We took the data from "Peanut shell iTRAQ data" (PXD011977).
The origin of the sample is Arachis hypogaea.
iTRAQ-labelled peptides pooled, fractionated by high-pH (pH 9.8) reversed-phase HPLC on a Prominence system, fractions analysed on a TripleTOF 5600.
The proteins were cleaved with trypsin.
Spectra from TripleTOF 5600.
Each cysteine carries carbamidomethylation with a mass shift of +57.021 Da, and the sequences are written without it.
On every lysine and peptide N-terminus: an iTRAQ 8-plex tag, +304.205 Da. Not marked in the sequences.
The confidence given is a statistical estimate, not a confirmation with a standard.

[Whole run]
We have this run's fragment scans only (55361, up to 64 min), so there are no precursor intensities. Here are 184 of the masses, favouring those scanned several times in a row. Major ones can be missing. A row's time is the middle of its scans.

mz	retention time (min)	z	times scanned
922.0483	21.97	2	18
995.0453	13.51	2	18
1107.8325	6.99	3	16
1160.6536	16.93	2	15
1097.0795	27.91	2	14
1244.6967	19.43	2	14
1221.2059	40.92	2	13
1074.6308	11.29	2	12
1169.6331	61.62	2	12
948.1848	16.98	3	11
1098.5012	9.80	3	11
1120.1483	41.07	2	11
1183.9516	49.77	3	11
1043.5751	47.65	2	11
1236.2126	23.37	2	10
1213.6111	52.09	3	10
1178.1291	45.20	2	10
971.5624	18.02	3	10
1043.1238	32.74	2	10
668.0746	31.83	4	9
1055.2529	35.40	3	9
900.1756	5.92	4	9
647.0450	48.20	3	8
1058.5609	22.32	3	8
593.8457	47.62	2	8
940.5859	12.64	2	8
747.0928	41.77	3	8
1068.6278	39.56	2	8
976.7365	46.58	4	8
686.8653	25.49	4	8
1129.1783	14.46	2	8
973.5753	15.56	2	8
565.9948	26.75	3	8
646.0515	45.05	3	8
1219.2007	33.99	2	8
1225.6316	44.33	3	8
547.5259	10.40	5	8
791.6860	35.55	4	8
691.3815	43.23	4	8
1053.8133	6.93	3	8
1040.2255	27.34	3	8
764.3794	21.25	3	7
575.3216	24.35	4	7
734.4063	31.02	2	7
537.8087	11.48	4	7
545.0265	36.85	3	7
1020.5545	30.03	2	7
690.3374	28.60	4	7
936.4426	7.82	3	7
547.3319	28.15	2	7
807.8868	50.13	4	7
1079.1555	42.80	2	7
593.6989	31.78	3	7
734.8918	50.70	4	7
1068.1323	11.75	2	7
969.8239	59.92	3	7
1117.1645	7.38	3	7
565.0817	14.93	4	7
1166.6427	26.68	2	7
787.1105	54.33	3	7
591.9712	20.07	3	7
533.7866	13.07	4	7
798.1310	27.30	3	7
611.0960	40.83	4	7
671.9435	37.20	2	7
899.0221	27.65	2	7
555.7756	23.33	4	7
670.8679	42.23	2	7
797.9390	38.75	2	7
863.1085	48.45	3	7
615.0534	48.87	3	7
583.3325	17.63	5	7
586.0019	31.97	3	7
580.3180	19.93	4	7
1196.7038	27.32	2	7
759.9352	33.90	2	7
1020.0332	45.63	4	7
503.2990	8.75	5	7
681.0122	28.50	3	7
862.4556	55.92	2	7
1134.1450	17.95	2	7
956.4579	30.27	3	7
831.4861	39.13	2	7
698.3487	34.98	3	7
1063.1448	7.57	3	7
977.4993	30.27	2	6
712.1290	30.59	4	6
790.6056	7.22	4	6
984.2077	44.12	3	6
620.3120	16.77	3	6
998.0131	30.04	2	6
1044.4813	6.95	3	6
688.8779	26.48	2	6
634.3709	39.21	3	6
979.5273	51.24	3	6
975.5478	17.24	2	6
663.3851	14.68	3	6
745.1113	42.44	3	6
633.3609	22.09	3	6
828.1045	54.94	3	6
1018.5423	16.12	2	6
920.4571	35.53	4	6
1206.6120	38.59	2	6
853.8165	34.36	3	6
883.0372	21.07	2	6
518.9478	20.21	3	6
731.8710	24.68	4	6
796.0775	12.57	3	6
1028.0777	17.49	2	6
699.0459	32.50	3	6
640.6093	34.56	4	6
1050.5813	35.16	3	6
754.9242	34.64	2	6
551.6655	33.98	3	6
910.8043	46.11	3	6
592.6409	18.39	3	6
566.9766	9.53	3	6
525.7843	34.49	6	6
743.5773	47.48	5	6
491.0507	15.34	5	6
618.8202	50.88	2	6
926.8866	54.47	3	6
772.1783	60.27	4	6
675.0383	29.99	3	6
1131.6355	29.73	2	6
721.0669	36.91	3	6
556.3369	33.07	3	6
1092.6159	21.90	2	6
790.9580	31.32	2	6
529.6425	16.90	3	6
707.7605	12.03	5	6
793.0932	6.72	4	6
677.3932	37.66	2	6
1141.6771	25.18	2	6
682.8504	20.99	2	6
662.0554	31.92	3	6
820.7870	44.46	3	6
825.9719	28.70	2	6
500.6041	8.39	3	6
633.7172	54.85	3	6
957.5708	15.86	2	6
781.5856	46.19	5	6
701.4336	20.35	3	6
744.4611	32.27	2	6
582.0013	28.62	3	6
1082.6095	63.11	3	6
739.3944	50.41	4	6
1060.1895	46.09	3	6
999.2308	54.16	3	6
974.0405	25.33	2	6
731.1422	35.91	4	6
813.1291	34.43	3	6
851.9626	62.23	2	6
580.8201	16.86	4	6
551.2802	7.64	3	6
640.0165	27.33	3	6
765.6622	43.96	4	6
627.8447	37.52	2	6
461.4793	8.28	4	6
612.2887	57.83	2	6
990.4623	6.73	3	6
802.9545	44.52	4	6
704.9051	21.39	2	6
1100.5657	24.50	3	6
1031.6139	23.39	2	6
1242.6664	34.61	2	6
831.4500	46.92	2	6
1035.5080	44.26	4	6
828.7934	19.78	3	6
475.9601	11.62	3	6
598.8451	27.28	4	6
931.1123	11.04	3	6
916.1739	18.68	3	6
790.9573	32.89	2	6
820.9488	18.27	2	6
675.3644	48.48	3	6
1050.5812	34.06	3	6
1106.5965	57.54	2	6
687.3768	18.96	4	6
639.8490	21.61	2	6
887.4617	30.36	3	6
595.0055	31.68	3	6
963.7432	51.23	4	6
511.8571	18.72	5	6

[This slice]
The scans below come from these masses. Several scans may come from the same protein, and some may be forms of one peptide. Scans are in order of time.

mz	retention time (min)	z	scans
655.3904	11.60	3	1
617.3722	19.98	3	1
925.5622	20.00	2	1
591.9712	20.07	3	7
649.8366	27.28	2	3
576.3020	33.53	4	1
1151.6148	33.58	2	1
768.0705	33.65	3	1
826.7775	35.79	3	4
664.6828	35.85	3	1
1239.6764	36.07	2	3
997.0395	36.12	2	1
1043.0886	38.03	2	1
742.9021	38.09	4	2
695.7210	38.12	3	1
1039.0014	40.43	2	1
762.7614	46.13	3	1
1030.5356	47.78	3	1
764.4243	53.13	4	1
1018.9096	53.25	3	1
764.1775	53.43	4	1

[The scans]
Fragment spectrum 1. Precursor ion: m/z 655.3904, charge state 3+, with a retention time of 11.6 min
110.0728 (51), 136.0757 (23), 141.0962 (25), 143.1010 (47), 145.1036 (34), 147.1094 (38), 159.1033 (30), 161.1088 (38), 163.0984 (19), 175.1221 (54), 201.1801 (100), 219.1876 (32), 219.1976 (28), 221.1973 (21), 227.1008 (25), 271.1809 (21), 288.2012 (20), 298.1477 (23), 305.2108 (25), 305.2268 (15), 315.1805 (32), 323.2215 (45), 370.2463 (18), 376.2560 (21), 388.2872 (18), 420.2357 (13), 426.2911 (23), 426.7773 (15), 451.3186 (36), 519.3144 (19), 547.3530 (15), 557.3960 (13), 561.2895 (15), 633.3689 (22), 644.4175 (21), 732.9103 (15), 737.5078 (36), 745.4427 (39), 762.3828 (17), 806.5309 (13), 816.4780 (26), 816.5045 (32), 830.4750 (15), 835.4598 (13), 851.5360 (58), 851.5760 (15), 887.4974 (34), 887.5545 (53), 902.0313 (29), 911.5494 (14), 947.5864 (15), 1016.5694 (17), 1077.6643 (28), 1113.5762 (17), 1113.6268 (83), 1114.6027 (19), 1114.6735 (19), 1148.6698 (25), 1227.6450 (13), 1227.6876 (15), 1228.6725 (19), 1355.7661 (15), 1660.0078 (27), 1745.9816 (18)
Peaks accounted for: 175.12: y1, 271.18: y2-NH3, 288.20: y2, 305.21: whole tag, 370.25: y3-NH3, 644.42: y6, 732.91: b9++, 737.51: b1, 745.44: y7, 816.50: y8, 830.48: b11-NH3++, 1016.57: y10, 1077.66: b4, 1113.63: y11, 1148.67: b5, 1227.69: y12
Candidate: KNPEAATSGIVLR
Est. probability: 99%

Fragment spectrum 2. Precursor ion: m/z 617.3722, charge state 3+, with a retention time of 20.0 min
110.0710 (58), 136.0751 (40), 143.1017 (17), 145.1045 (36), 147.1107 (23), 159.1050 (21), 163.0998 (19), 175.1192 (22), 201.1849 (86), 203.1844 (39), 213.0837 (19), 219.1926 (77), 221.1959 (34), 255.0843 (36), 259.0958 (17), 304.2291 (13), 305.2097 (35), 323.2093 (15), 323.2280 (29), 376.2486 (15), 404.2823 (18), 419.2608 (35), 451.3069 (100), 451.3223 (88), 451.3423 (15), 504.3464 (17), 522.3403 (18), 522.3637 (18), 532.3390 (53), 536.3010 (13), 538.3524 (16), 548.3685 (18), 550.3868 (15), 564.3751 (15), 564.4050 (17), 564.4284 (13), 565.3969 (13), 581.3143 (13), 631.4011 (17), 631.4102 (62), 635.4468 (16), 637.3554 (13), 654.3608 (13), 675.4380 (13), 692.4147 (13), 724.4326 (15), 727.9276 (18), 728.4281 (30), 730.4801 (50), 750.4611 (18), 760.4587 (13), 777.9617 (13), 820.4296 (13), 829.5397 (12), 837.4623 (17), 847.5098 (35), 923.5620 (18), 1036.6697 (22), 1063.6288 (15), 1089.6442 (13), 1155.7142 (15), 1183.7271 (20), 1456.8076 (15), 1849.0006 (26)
Peaks accounted for: 419.26: b1, 451.32: y1, 504.35: a2, 522.36: y2, 532.34: b2, 631.41: b3, 635.45: y3, 730.48: b4, 750.46: y4, 829.54: b5, 847.51: y5
Candidate: NLVVVSSPDLAK
Est. probability: 99%

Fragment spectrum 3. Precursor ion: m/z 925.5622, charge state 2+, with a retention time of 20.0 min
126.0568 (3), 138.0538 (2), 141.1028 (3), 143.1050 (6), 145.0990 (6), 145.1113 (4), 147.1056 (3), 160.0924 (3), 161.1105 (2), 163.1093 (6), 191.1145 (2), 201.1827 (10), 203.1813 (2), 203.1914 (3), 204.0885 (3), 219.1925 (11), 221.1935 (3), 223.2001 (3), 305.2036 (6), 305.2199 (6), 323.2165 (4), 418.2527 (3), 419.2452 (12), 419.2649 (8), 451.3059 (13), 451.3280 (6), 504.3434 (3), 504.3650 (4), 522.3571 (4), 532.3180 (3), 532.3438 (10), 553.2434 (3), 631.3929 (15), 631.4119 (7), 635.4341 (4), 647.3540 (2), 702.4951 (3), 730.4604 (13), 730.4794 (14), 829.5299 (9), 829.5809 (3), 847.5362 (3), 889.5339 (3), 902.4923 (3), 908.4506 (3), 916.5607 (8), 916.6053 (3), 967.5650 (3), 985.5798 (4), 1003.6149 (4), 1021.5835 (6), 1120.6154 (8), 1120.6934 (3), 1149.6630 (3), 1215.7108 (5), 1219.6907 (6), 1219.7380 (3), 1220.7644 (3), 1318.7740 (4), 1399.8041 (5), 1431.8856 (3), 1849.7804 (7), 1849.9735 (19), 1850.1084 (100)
Same neutral mass as scan 2, in a different charge state and at about the same time. The peaks in common include scan 2's b2, b3, b4, b5, y2 and y3.
Peaks accounted for: 504.34: a2, 522.36: y2, 532.34: b2, 631.41: b3, 635.43: y3, 730.48: b4, 829.53: b5, 916.56: b6, 985.58: b7-H2O, 1003.61: b7, 1021.58: y7, 1215.71: b9, 1219.74: y9, 1318.77: y10, 1399.80: b11, 1431.89: y11
Candidate: NLVVVSSPDLAK
Est. probability: 99%

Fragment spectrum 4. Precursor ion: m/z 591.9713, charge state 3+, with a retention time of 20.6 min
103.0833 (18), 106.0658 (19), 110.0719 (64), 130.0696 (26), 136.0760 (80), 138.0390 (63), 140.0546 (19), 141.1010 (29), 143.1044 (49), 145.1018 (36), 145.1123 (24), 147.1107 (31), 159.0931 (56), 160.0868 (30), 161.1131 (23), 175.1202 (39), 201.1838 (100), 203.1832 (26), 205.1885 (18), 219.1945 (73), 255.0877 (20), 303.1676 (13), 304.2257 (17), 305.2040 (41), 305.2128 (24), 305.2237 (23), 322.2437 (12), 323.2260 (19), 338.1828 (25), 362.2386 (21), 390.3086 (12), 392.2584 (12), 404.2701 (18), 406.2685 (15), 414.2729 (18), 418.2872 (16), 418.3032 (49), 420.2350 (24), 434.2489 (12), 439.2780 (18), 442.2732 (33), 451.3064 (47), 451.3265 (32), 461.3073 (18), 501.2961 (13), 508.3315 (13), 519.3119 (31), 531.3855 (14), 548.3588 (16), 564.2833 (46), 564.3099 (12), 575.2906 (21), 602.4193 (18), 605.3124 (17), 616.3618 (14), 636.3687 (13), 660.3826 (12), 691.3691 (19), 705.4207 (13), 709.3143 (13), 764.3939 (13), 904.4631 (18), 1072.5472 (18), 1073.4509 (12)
Peaks accounted for: 110.07: H immonium, 136.08: Y immonium, 159.09: W immonium, 175.12: y1, 303.17: b2++, 305.21: whole tag, 414.27: a1, 442.27: b1, 575.29: y4, 904.46: y7, 1072.55: y9
Candidate: HYPPALTDDVWR
Est. probability: 40%

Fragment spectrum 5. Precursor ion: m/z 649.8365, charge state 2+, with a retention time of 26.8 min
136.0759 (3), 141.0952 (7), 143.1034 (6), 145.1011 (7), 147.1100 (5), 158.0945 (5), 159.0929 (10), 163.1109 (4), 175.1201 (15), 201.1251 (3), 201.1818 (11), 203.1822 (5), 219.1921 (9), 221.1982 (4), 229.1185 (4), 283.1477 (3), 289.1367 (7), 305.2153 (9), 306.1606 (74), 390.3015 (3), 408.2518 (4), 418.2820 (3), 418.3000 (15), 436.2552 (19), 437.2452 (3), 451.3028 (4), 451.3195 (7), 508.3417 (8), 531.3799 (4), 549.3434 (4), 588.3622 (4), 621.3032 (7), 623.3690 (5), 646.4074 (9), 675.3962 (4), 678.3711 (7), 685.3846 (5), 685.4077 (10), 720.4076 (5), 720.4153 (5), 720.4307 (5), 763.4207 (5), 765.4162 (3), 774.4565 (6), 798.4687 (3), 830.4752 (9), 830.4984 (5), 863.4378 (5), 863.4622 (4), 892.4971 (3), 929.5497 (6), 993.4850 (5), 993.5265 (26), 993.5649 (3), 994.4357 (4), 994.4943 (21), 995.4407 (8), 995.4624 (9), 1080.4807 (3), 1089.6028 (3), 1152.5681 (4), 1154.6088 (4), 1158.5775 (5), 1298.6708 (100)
Peaks accounted for: 158.09: y1-NH3, 175.12: y1, 289.14: y2-NH3, 305.22: whole tag, 306.16: y2, 436.26: b1, 549.34: b2, 621.30: y5, 765.42: b4, 863.44: y7, 993.53: b6
Candidate: MLESLDMR
Est. probability: 99%

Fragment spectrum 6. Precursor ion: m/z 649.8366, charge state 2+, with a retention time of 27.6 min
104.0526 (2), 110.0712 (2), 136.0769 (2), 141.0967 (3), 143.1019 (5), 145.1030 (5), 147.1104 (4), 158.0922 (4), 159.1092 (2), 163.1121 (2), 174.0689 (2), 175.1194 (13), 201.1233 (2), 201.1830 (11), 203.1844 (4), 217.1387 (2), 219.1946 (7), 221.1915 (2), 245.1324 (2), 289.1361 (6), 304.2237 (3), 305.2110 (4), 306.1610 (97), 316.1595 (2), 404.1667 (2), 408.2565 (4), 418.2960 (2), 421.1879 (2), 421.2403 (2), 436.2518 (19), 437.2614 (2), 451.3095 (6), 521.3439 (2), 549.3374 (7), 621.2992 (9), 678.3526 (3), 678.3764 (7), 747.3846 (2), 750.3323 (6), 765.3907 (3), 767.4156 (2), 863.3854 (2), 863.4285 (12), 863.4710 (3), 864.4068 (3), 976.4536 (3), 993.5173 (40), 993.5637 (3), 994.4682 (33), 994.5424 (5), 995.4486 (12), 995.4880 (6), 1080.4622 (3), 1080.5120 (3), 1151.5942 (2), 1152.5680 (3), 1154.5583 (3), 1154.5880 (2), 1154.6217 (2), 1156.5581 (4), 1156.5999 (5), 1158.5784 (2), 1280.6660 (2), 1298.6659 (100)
Same precursor as scan 5. Shared peaks include that scan's b1, b2, b6, y1, y2, y5 and y7.
Peaks accounted for: 104.05: M immonium, 158.09: y1-NH3, 175.12: y1, 201.12: internal-SL, 289.14: y2-NH3, 305.21: whole tag, 306.16: y2, 404.17: y3-NH3, 408.26: a1, 421.19: y3, 436.25: b1, 521.34: a2, 549.34: b2, 621.30: y5, 678.38: b3, 750.33: y6, 863.43: y7, 993.52: b6, 1298.67: prec
Candidate: MLESLDMR
Est. probability: 99%

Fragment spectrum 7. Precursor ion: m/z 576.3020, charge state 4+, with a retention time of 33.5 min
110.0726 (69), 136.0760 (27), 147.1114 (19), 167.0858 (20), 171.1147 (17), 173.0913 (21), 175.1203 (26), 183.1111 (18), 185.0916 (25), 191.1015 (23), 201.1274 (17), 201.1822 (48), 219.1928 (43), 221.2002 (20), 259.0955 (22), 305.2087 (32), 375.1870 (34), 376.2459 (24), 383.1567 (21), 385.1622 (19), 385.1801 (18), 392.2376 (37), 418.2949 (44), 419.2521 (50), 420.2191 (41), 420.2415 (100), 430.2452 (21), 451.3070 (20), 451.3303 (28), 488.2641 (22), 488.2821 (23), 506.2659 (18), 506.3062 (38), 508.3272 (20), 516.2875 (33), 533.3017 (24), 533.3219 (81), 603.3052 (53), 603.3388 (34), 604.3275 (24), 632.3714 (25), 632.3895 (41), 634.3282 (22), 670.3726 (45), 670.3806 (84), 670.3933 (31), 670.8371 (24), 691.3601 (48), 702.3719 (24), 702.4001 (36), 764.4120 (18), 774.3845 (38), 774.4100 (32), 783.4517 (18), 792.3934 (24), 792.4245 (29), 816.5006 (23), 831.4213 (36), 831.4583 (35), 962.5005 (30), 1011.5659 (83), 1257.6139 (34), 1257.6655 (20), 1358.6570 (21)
Peaks accounted for: 110.07: H immonium, 175.12: y1, 392.24: b4++, 420.24: b1, 516.29: y4, 533.32: b2, 670.38: b3, 670.84: b9-H2O++, 702.40: y6, 783.45: b4, 831.42: y7, 1011.57: b6, 1257.67: b8
Candidate: DIHIIDMDTIEVSNLNR
Est. probability: 99%

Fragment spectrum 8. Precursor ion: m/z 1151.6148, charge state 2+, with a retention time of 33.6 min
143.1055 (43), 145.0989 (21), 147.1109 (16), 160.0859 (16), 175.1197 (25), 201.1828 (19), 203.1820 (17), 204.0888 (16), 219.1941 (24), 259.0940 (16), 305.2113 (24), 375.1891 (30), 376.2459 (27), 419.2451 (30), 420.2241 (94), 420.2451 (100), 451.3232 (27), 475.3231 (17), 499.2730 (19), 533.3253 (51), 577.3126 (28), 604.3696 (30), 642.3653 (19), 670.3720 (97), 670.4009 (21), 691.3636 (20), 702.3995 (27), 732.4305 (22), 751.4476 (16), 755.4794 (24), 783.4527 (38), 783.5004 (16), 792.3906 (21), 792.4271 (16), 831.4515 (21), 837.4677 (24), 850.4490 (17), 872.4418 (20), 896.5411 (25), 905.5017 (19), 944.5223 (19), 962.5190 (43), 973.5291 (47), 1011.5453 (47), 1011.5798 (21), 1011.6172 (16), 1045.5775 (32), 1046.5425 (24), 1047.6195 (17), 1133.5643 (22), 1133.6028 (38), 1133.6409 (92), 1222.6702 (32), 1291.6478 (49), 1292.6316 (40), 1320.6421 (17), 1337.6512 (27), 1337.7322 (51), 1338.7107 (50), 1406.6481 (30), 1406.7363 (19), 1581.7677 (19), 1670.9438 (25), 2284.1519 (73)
The same neutral mass as scan 7, in a different charge state and at about the same time. The peaks in common include that scan's b1, b2, b3, b4, b6, y1 and y6.
Peaks accounted for: 175.12: y1, 305.21: whole tag, 420.25: b1, 533.33: b2, 670.37: b3, 702.40: y6, 755.48: a4, 783.45: b4, 850.45: b12++, 896.54: b5, 944.52: y8, 1011.58: b6, 1045.58: y9, 1291.65: y11, 1406.65: y12
Candidate: DIHIIDMDTIEVSNLNR
Est. probability: 99%

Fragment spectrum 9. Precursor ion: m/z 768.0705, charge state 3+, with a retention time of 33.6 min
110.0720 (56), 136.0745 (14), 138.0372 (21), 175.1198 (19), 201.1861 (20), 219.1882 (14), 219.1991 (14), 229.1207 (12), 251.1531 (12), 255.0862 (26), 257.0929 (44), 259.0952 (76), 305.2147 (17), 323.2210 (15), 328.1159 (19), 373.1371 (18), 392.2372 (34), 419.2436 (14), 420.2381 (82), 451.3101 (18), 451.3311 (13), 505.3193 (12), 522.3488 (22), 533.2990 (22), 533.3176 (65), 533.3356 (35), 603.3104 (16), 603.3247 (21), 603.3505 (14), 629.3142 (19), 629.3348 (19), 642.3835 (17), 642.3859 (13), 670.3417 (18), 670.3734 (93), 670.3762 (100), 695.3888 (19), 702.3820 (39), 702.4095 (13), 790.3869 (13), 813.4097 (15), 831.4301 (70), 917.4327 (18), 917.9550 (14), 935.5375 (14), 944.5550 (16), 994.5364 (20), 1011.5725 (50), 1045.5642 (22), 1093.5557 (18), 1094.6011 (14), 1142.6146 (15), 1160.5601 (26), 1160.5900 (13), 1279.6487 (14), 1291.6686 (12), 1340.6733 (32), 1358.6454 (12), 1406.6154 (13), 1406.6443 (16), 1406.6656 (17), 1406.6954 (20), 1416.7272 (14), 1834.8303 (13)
Same neutral mass as scan 7, at another charge and at about the same time. The peaks in common include that scan's b1, b2, b3, b4++, b6, y1 and y7.
Peaks accounted for: 110.07: H immonium, 175.12: y1, 305.21: whole tag, 392.24: b4++, 420.24: b1, 505.32: a2, 533.32: b2, 603.32: y5, 629.33: b8++, 642.39: a3, 670.38: b3, 702.38: y6, 813.41: y7-H2O, 831.43: y7, 1011.57: b6, 1045.56: y9, 1142.61: b7, 1160.59: y10, 1340.67: b9-H2O, 1406.67: y12
Candidate: DIHIIDMDTIEVSNLNR
Est. probability: 99%

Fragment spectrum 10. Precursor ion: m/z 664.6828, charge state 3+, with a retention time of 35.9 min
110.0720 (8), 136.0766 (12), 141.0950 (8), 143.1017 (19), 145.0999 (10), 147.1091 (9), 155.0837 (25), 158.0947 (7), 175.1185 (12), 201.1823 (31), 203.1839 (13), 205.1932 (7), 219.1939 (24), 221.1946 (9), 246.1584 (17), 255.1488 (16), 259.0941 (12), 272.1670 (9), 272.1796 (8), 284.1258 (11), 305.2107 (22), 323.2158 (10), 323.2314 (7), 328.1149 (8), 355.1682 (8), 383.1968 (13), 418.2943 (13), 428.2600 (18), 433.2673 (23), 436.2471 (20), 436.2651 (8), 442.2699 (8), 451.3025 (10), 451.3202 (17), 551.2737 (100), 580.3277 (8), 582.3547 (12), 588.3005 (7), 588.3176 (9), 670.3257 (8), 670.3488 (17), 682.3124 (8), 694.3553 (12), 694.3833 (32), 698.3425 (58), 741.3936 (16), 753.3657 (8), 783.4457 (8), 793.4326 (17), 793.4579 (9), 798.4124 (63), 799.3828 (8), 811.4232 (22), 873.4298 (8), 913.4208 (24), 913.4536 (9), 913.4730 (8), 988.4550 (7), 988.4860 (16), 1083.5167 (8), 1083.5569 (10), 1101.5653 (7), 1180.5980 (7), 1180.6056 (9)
Peaks accounted for: 158.09: y1-NH3, 175.12: y1, 255.15: y2-NH3, 272.17: y2, 305.21: whole tag, 428.26: y4, 436.25: b1, 551.27: b2, 670.35: a3, 698.34: b3, 741.39: y7, 793.43: b4-H2O, 798.41: y8, 811.42: b4, 913.45: y9, 1083.56: y11, 1180.60: y12
Candidate: MDFIPGIDGPSEGVPR as its M+1 isotope
Est. probability: 90%
Other possibilities: QFNVVLNGLDNLDAR [5%]

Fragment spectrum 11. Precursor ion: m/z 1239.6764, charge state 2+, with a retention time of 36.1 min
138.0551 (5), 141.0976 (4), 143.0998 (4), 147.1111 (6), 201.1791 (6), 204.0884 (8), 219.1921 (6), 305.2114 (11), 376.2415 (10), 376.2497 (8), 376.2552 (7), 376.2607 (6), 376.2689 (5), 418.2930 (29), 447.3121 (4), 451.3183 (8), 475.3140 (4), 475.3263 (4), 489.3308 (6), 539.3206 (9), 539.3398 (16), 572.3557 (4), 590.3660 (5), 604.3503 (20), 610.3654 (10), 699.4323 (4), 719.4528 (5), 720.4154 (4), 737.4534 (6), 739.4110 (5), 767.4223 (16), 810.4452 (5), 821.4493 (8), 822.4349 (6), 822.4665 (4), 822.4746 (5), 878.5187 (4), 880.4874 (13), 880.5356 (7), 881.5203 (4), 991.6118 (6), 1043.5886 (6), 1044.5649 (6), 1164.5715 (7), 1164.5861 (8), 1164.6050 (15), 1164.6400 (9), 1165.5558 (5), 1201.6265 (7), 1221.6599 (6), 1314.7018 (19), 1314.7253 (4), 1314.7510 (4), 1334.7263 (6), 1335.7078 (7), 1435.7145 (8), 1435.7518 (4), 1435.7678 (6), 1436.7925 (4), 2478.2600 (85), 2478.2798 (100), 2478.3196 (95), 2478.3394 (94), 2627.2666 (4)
Peaks accounted for: 305.21: whole tag, 376.25: b1, 475.31: b2, 539.32: y5, 604.35: b3, 610.37: y6, 739.41: y7, 767.42: b4, 810.45: y8, 1043.59: b6, 1164.61: y11, 1201.63: b8, 1314.73: b9, 1334.73: y13, 1435.75: y14, 2478.32: prec
Candidate: AVEYLYTGIPEQAEAPPVAR
Est. probability: 90%

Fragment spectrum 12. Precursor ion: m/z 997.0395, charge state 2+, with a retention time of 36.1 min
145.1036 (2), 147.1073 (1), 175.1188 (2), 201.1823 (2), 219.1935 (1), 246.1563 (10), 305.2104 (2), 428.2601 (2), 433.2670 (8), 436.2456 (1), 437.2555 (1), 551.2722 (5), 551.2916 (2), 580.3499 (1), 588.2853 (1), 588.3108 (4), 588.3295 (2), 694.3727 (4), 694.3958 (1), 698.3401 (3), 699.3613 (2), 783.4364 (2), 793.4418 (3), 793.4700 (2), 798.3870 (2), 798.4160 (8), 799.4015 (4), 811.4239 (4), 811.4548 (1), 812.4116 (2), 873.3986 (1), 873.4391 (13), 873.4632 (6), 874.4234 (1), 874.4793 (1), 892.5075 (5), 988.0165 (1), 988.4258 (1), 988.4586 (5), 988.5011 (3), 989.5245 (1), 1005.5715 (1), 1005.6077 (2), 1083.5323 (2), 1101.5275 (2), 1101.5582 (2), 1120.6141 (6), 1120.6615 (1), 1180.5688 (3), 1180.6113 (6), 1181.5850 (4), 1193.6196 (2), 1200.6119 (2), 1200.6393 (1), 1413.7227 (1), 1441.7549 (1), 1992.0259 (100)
Peaks accounted for: 175.12: y1, 246.16: y2, 305.21: whole tag, 433.27: b1, 551.27: y10++, 580.35: b2, 588.31: y5, 694.37: b3, 793.44: b4, 798.42: y7-H2O, 799.40: y7-NH3, 873.44: y8, 892.51: b5, 988.02: prec-H2O++, 988.46: y9, 988.50: prec-NH3++, 1005.61: b6, 1083.53: y10-H2O, 1101.56: y10, 1120.61: b7, 1200.61: y11, 1413.72: y13
Candidate: QFNVVLN(deam)GLDNLDAR
Est. probability: 99%

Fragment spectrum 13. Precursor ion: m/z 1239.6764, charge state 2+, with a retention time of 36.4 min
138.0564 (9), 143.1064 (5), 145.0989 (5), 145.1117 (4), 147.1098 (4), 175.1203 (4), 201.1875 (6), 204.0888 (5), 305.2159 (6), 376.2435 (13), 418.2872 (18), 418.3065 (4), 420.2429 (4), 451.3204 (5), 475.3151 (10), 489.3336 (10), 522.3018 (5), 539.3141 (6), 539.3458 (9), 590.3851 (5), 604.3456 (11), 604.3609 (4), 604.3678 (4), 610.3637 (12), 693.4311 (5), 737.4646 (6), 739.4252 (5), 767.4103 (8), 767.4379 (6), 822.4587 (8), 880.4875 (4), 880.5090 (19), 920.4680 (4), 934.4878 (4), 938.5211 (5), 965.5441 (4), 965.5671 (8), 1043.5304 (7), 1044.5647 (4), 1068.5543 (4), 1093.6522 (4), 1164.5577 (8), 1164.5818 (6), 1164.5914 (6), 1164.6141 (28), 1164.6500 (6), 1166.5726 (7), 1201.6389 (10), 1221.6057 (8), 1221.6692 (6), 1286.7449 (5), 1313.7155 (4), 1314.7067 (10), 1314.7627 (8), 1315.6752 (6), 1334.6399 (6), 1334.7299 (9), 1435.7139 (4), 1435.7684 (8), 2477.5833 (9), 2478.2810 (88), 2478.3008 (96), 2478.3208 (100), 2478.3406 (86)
Same precursor as scan 11 and at about the same time. Shared peaks include that scan's b3, b4, b8, b9, y6, y11, y13 and y14.
Peaks accounted for: 175.12: y1, 376.24: b1, 475.32: b2, 522.30: y5-NH3, 604.36: b3, 610.36: y6, 739.43: a4, 767.41: b4, 880.51: b5, 938.52: y9, 1043.53: y19-NH3++, 1164.59: y11, 1201.64: b8, 1314.71: b9, 1334.73: y13, 1435.77: y14, 2478.32: prec
Candidate: AVEYLYTGIPEQAEAPPVAR
Est. probability: 99%

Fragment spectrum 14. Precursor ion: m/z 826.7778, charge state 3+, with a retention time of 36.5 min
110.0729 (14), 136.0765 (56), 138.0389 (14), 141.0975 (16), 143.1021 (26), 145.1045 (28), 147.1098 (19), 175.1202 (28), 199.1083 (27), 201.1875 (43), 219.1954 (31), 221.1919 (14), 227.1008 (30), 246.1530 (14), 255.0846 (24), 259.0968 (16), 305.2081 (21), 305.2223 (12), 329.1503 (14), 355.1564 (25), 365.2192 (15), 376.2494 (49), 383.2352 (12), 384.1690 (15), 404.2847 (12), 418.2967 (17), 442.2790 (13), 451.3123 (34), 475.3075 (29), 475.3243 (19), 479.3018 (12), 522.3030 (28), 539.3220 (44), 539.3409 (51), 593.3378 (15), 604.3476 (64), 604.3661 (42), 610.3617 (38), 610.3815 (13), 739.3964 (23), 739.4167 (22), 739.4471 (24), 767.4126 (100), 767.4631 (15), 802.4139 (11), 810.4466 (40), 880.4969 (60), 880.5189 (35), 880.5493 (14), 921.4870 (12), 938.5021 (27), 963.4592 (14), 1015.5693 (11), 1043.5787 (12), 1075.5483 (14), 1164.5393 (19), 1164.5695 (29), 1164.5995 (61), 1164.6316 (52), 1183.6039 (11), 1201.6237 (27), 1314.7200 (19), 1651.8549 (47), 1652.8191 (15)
Same neutral mass as scan 11, at another charge and at about the same time. The peaks in common include that scan's b6, b8, b9, y5, y6, y7, y8 and y11.
Peaks accounted for: 136.08: Y immonium, 175.12: y1, 199.11: internal-PE-CO, 227.10: internal-PE, 246.15: y2, 365.22: internal-APPV, 376.25: b1, 442.28: y4, 475.32: b2, 522.30: y5-NH3, 539.32: y5, 593.34: y6-NH3, 604.37: b3, 610.36: y6, 739.42: y7, 767.41: b4, 810.45: y8, 880.52: b5, 921.49: y9-NH3, 938.50: y9, 1015.57: a6, 1043.58: b6, 1164.60: y11, 1201.62: b8, 1314.72: b9, 1651.85: b12-NH3
Candidate: AVEYLYTGIPEQAEAPPVAR
Est. probability: 99%

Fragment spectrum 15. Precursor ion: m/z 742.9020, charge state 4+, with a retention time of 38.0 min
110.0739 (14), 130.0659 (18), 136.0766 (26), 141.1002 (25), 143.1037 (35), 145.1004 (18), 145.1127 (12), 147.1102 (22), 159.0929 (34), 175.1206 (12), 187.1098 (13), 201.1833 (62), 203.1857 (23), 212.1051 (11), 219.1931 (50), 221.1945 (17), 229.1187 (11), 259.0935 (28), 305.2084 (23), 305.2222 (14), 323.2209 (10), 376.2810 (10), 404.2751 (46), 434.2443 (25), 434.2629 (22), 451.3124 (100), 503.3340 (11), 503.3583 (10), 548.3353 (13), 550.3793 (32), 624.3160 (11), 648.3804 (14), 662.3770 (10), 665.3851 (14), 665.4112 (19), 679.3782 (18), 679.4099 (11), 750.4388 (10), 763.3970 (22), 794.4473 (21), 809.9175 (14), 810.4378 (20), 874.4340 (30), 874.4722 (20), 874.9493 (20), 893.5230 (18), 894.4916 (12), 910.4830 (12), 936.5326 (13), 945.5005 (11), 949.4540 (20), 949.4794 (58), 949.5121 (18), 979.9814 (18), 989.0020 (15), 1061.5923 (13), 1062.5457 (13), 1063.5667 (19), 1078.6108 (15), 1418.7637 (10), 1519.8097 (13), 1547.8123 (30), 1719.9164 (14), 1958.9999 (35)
Peaks accounted for: 136.08: Y immonium, 159.09: W immonium, 305.21: whole tag, 376.28: a1, 404.28: b1, 451.31: y1, 503.36: b2, 550.38: y2, 648.38: y3-NH3, 665.41: y3, 794.45: y4, 809.92: b11++, 874.47: b12++, 893.52: y5, 945.50: b14++, 979.98: b15-H2O++, 989.00: b15++, 1061.59: b6-NH3, 1078.61: b6, 1418.76: b9, 1519.81: a10, 1547.81: b10, 1959.00: b15-H2O
Candidate: VVQQYRPGWEAEAASVVEDVK
Est. probability: 99%

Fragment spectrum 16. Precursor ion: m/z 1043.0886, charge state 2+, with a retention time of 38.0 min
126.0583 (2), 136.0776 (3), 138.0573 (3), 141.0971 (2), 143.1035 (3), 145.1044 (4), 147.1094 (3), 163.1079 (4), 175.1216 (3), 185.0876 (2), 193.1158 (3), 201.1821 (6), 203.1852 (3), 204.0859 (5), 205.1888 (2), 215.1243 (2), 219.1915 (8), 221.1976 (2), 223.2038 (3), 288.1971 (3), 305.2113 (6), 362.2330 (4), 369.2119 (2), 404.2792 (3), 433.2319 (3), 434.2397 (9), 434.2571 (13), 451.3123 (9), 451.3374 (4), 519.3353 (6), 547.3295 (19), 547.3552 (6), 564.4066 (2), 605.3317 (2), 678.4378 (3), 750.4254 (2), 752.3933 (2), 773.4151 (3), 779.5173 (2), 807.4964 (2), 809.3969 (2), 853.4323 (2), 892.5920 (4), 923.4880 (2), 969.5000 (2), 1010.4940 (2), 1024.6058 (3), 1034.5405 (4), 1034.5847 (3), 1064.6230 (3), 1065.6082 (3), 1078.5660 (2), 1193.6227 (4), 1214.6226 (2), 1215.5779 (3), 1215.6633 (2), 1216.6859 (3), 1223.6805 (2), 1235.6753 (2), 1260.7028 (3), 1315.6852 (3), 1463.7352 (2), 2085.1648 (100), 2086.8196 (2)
Peaks accounted for: 305.21: whole tag, 434.26: b1, 451.31: y1, 519.34: a2, 547.33: b2, 564.41: y2, 678.44: y3, 892.59: y5, 1034.58: prec-NH3++, 1064.62: y7, 1078.57: b7, 1193.62: b8, 2085.16: prec
Candidate: ELPETFGDLTNLK
Est. probability: 99%

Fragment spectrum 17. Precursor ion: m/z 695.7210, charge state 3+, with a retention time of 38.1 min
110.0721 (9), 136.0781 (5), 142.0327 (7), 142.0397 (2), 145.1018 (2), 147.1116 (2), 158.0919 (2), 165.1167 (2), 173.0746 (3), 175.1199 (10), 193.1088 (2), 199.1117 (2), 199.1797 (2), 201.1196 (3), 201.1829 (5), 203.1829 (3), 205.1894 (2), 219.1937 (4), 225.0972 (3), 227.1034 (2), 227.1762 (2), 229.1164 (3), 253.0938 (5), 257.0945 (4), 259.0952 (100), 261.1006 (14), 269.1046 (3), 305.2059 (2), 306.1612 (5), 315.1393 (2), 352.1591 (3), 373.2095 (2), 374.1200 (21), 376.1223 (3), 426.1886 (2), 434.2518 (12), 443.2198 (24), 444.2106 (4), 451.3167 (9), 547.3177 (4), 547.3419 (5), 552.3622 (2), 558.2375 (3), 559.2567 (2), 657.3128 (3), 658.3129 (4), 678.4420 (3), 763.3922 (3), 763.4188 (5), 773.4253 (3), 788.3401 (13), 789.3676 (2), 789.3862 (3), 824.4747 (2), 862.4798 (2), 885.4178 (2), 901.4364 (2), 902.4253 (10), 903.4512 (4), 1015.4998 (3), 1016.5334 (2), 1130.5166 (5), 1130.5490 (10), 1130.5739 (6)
Same neutral mass as scan 16, in a different charge state and at about the same time. Recurring here: that scan's b1, b2, y1 and y3.
Peaks accounted for: 434.25: b1, 451.32: y1, 547.34: b2, 678.44: y3, 773.43: b4
Candidate: ELPETFGDLTNLK
Est. probability: 70%
Other possibilities: EITDVLDAVGNTTK as its M+1 isotope [15%]

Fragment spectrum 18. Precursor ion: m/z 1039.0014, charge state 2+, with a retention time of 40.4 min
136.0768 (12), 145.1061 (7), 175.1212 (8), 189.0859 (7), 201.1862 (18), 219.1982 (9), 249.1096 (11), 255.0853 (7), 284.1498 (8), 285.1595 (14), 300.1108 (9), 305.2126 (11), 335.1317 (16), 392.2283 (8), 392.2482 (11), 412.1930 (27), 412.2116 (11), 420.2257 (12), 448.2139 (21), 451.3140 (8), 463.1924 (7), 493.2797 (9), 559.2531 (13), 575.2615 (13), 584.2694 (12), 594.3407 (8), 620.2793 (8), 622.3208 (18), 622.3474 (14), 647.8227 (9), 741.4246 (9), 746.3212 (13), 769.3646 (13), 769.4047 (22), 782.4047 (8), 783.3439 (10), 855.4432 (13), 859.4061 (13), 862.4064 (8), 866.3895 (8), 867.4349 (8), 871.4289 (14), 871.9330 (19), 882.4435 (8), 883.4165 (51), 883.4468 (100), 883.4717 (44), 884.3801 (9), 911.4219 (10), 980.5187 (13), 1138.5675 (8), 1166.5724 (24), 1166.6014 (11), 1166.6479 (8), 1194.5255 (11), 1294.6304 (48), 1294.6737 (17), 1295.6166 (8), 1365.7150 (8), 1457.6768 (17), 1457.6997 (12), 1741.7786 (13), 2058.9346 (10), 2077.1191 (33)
Peaks accounted for: 136.08: Y immonium, 249.11: y2, 305.21: whole tag, 392.25: b1, 463.19: internal-QYGN, 575.26: internal-PWQY, 594.34: a3, 620.28: y6, 746.32: internal-PWQYGN, 769.40: b4, 783.34: y7, 883.45: b5, 911.42: y8, 1166.57: b7, 1194.53: y10, 1294.63: b8, 1457.70: b9
Candidate: STEFNPWQYGNLSTE
Est. probability: 99%

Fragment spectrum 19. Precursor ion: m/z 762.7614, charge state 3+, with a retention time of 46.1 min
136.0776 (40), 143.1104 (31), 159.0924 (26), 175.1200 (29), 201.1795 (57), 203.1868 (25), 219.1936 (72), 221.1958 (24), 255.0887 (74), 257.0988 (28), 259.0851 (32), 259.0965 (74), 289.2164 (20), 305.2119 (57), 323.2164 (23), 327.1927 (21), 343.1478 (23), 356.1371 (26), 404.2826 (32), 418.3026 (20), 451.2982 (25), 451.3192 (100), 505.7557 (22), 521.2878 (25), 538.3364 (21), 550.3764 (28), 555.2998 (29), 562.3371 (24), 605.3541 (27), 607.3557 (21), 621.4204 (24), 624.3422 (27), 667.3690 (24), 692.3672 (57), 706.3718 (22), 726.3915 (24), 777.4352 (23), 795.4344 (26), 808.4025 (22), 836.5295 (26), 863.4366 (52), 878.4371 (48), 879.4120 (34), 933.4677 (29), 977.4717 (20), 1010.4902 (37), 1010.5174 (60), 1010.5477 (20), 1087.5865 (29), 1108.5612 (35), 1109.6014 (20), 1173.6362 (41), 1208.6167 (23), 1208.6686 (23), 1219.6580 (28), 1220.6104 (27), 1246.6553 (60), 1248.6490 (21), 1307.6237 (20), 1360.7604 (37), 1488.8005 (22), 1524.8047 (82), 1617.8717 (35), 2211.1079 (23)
Peaks accounted for: 305.21: whole tag, 451.32: y1, 521.29: b2, 550.38: y2, 621.42: y3, 836.53: y6, 863.44: b5, 1010.52: b6, 1208.67: b8
Candidate: N(deam)TNDIFVVLESGAAVK
Est. probability: 95%

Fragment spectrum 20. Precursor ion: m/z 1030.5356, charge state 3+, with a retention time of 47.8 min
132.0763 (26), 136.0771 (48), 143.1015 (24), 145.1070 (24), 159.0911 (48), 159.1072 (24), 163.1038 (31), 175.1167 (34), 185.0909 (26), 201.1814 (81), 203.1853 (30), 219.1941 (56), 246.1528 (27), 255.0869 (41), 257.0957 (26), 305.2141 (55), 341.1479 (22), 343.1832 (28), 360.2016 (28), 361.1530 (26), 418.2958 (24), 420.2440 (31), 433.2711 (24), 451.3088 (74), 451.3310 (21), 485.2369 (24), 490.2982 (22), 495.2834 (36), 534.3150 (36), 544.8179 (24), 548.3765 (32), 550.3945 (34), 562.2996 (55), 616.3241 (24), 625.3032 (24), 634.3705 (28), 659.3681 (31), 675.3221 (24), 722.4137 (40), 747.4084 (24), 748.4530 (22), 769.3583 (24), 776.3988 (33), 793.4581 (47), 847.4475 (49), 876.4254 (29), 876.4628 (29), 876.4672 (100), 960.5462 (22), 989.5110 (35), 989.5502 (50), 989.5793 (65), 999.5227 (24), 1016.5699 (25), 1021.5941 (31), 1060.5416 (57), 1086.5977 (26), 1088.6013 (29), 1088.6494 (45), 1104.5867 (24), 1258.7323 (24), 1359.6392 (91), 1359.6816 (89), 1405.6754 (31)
Peaks accounted for: no ion series assigned
Candidate: no peptide assigned

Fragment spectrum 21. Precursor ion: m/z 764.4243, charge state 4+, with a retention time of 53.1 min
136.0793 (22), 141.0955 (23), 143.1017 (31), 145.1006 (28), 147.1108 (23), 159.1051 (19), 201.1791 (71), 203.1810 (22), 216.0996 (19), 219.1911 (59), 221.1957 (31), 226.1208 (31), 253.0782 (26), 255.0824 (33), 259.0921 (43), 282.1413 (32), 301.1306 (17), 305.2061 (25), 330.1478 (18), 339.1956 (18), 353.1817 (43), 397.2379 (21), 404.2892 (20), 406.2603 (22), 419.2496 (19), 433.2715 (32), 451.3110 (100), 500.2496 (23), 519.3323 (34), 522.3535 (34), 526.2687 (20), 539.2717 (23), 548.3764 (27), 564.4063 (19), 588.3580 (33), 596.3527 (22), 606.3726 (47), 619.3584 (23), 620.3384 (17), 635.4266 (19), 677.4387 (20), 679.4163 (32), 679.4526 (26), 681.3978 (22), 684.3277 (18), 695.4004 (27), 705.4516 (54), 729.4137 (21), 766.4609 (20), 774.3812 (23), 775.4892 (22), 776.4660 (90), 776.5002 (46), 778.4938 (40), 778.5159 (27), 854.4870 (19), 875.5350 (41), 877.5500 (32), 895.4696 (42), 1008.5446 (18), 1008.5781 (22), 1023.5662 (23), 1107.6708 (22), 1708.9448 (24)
Peaks accounted for: 433.27: b1, 451.31: y1, 548.38: y2, 695.40: b3, 854.49: y11++, 895.47: b5, 1008.58: b6, 1023.57: y14++
Candidate: QYVAEIPQLSNLEVWFQRPK as its M+1 isotope
Est. probability: 15%
Other possibilities: QYVAEIPQLSNLEVWFQR(cit)PK [10%]; QYVAEIPQLSN(deam)LEVWFQRPK [5%]

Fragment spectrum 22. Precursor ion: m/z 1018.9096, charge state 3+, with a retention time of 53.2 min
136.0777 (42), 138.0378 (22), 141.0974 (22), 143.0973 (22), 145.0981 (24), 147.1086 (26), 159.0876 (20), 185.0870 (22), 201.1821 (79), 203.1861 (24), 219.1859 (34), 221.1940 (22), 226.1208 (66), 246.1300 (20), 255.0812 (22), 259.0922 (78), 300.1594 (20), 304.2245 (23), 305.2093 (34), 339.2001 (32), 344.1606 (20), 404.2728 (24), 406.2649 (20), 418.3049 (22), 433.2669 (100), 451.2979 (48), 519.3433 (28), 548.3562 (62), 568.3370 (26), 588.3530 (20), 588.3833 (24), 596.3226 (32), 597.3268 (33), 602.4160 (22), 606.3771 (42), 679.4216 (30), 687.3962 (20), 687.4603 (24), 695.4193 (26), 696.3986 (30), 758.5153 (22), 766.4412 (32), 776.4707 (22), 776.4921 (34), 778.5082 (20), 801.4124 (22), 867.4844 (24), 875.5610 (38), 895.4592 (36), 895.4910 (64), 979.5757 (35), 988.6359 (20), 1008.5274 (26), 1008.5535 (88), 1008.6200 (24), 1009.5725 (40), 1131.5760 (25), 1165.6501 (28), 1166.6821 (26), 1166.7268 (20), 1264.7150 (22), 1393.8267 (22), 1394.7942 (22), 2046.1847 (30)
Peaks accounted for: no ion series assigned
Candidate: no reliable match

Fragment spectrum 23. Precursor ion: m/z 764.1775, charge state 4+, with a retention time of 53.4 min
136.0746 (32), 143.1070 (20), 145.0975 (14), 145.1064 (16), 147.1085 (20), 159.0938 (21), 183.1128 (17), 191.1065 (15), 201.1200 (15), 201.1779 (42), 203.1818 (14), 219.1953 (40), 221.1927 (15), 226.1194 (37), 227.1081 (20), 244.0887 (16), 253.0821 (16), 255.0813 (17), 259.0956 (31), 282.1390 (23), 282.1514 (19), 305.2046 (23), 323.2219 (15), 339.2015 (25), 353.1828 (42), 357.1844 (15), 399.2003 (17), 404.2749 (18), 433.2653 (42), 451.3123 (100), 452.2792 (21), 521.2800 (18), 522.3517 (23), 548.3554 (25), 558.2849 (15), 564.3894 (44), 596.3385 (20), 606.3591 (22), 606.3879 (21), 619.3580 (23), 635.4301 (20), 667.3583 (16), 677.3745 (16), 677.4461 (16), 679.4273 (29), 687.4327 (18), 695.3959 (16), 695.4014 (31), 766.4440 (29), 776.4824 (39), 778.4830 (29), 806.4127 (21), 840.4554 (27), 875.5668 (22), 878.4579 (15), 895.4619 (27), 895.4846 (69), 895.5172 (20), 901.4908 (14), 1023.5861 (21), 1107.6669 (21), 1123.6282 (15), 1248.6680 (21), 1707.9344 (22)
Peaks accounted for: 136.07: Y immonium, 159.09: W immonium, 339.20: internal-IPQ, 433.27: b1, 451.31: y1, 596.34: b2, 687.43: y3-NH3, 695.40: b3, 766.44: b4, 878.46: b5-NH3, 895.48: b5, 1023.59: y14++, 1707.93: y11
Candidate: QYVAEIPQLSNLEVWFQRPK
Est. probability: 90%

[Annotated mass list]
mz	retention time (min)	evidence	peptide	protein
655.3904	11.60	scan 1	KNPEAATSGIVLR	Trans-cinnamate 4-monooxygenase (A0A444YBS5)
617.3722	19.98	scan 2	NLVVVSSPDLAK	Trans-cinnamate 4-monooxygenase (A0A444YBS5)
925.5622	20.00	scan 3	NLVVVSSPDLAK	Trans-cinnamate 4-monooxygenase (A0A444YBS5)
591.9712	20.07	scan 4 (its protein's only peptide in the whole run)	HYPPALTDDVWR (only a guess)	Calmodulin-binding protein 60 B (A0A445AV84), if the peptide is right (rests on one peptide)
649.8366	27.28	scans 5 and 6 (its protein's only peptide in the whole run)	MLESLDMR	RNA helicase (A0A445EIW8) (rests on one peptide)
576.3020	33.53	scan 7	DIHIIDMDTIEVSNLNR	SUMO-activating enzyme subunit (A0A444XYY5)
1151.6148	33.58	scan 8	DIHIIDMDTIEVSNLNR	SUMO-activating enzyme subunit (A0A444XYY5)
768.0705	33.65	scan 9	DIHIIDMDTIEVSNLNR	SUMO-activating enzyme subunit (A0A444XYY5)
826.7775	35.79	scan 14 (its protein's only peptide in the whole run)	AVEYLYTGIPEQAEAPPVAR	Ubiquitin receptor RAD23 (A0A445BEN5) (rests on one peptide)
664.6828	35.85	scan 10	MDFIPGIDGPSEGVPR as its M+1 isotope	UDP-glucuronate decarboxylase (A0A445BW80)
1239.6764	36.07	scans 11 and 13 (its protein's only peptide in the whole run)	AVEYLYTGIPEQAEAPPVAR	Ubiquitin receptor RAD23 (A0A445BEN5) (rests on one peptide)
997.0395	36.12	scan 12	QFNVVLN(deam)GLDNLDAR	SUMO-activating enzyme subunit (A0A444XYY5)
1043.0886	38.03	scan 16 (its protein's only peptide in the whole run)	ELPETFGDLTNLK	Plant intracellular Ras-group-related LRR protein (A0A445AAT3) (rests on one peptide)
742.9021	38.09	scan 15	VVQQYRPGWEAEAASVVEDVK	Trans-cinnamate 4-monooxygenase (A0A444YBS5)
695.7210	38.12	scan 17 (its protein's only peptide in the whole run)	ELPETFGDLTNLK (uncertain)	Plant intracellular Ras-group-related LRR protein (A0A445AAT3), if the peptide is right (rests on one peptide)
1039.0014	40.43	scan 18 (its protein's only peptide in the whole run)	STEFNPWQYGNLSTE	Oxysterol-binding protein (A0A445A9I3) (rests on one peptide)
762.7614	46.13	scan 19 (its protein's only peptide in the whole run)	N(deam)TNDIFVVLESGAAVK	Isomerase (A0A444YGX7) (rests on one peptide)
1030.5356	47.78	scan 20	unknown	-
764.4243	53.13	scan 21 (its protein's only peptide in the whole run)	QYVAEIPQLSNLEVWFQRPK as its M+1 isotope (only a guess)	ATP phosphoribosyltransferase (A0A444ZC22), if the peptide is right (rests on one peptide)
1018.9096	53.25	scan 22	unknown	-
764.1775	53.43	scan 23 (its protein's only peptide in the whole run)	QYVAEIPQLSNLEVWFQRPK	ATP phosphoribosyltransferase (A0A444ZC22) (rests on one peptide)

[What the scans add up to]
- Scans 1, 2, 3 and 15: 3 peptides of Trans-cinnamate 4-monooxygenase (Ahy_B07g087320, A0A444YBS5). These scans cover residues 77-88 and 142-175 of its 505 residues.
- Scans 7, 8, 9 and 12: 2 peptides of SUMO-activating enzyme subunit (Ahy_B08g089835, A0A444XYY5). These scans cover residues 71-87 and 136-150 of its 733 residues.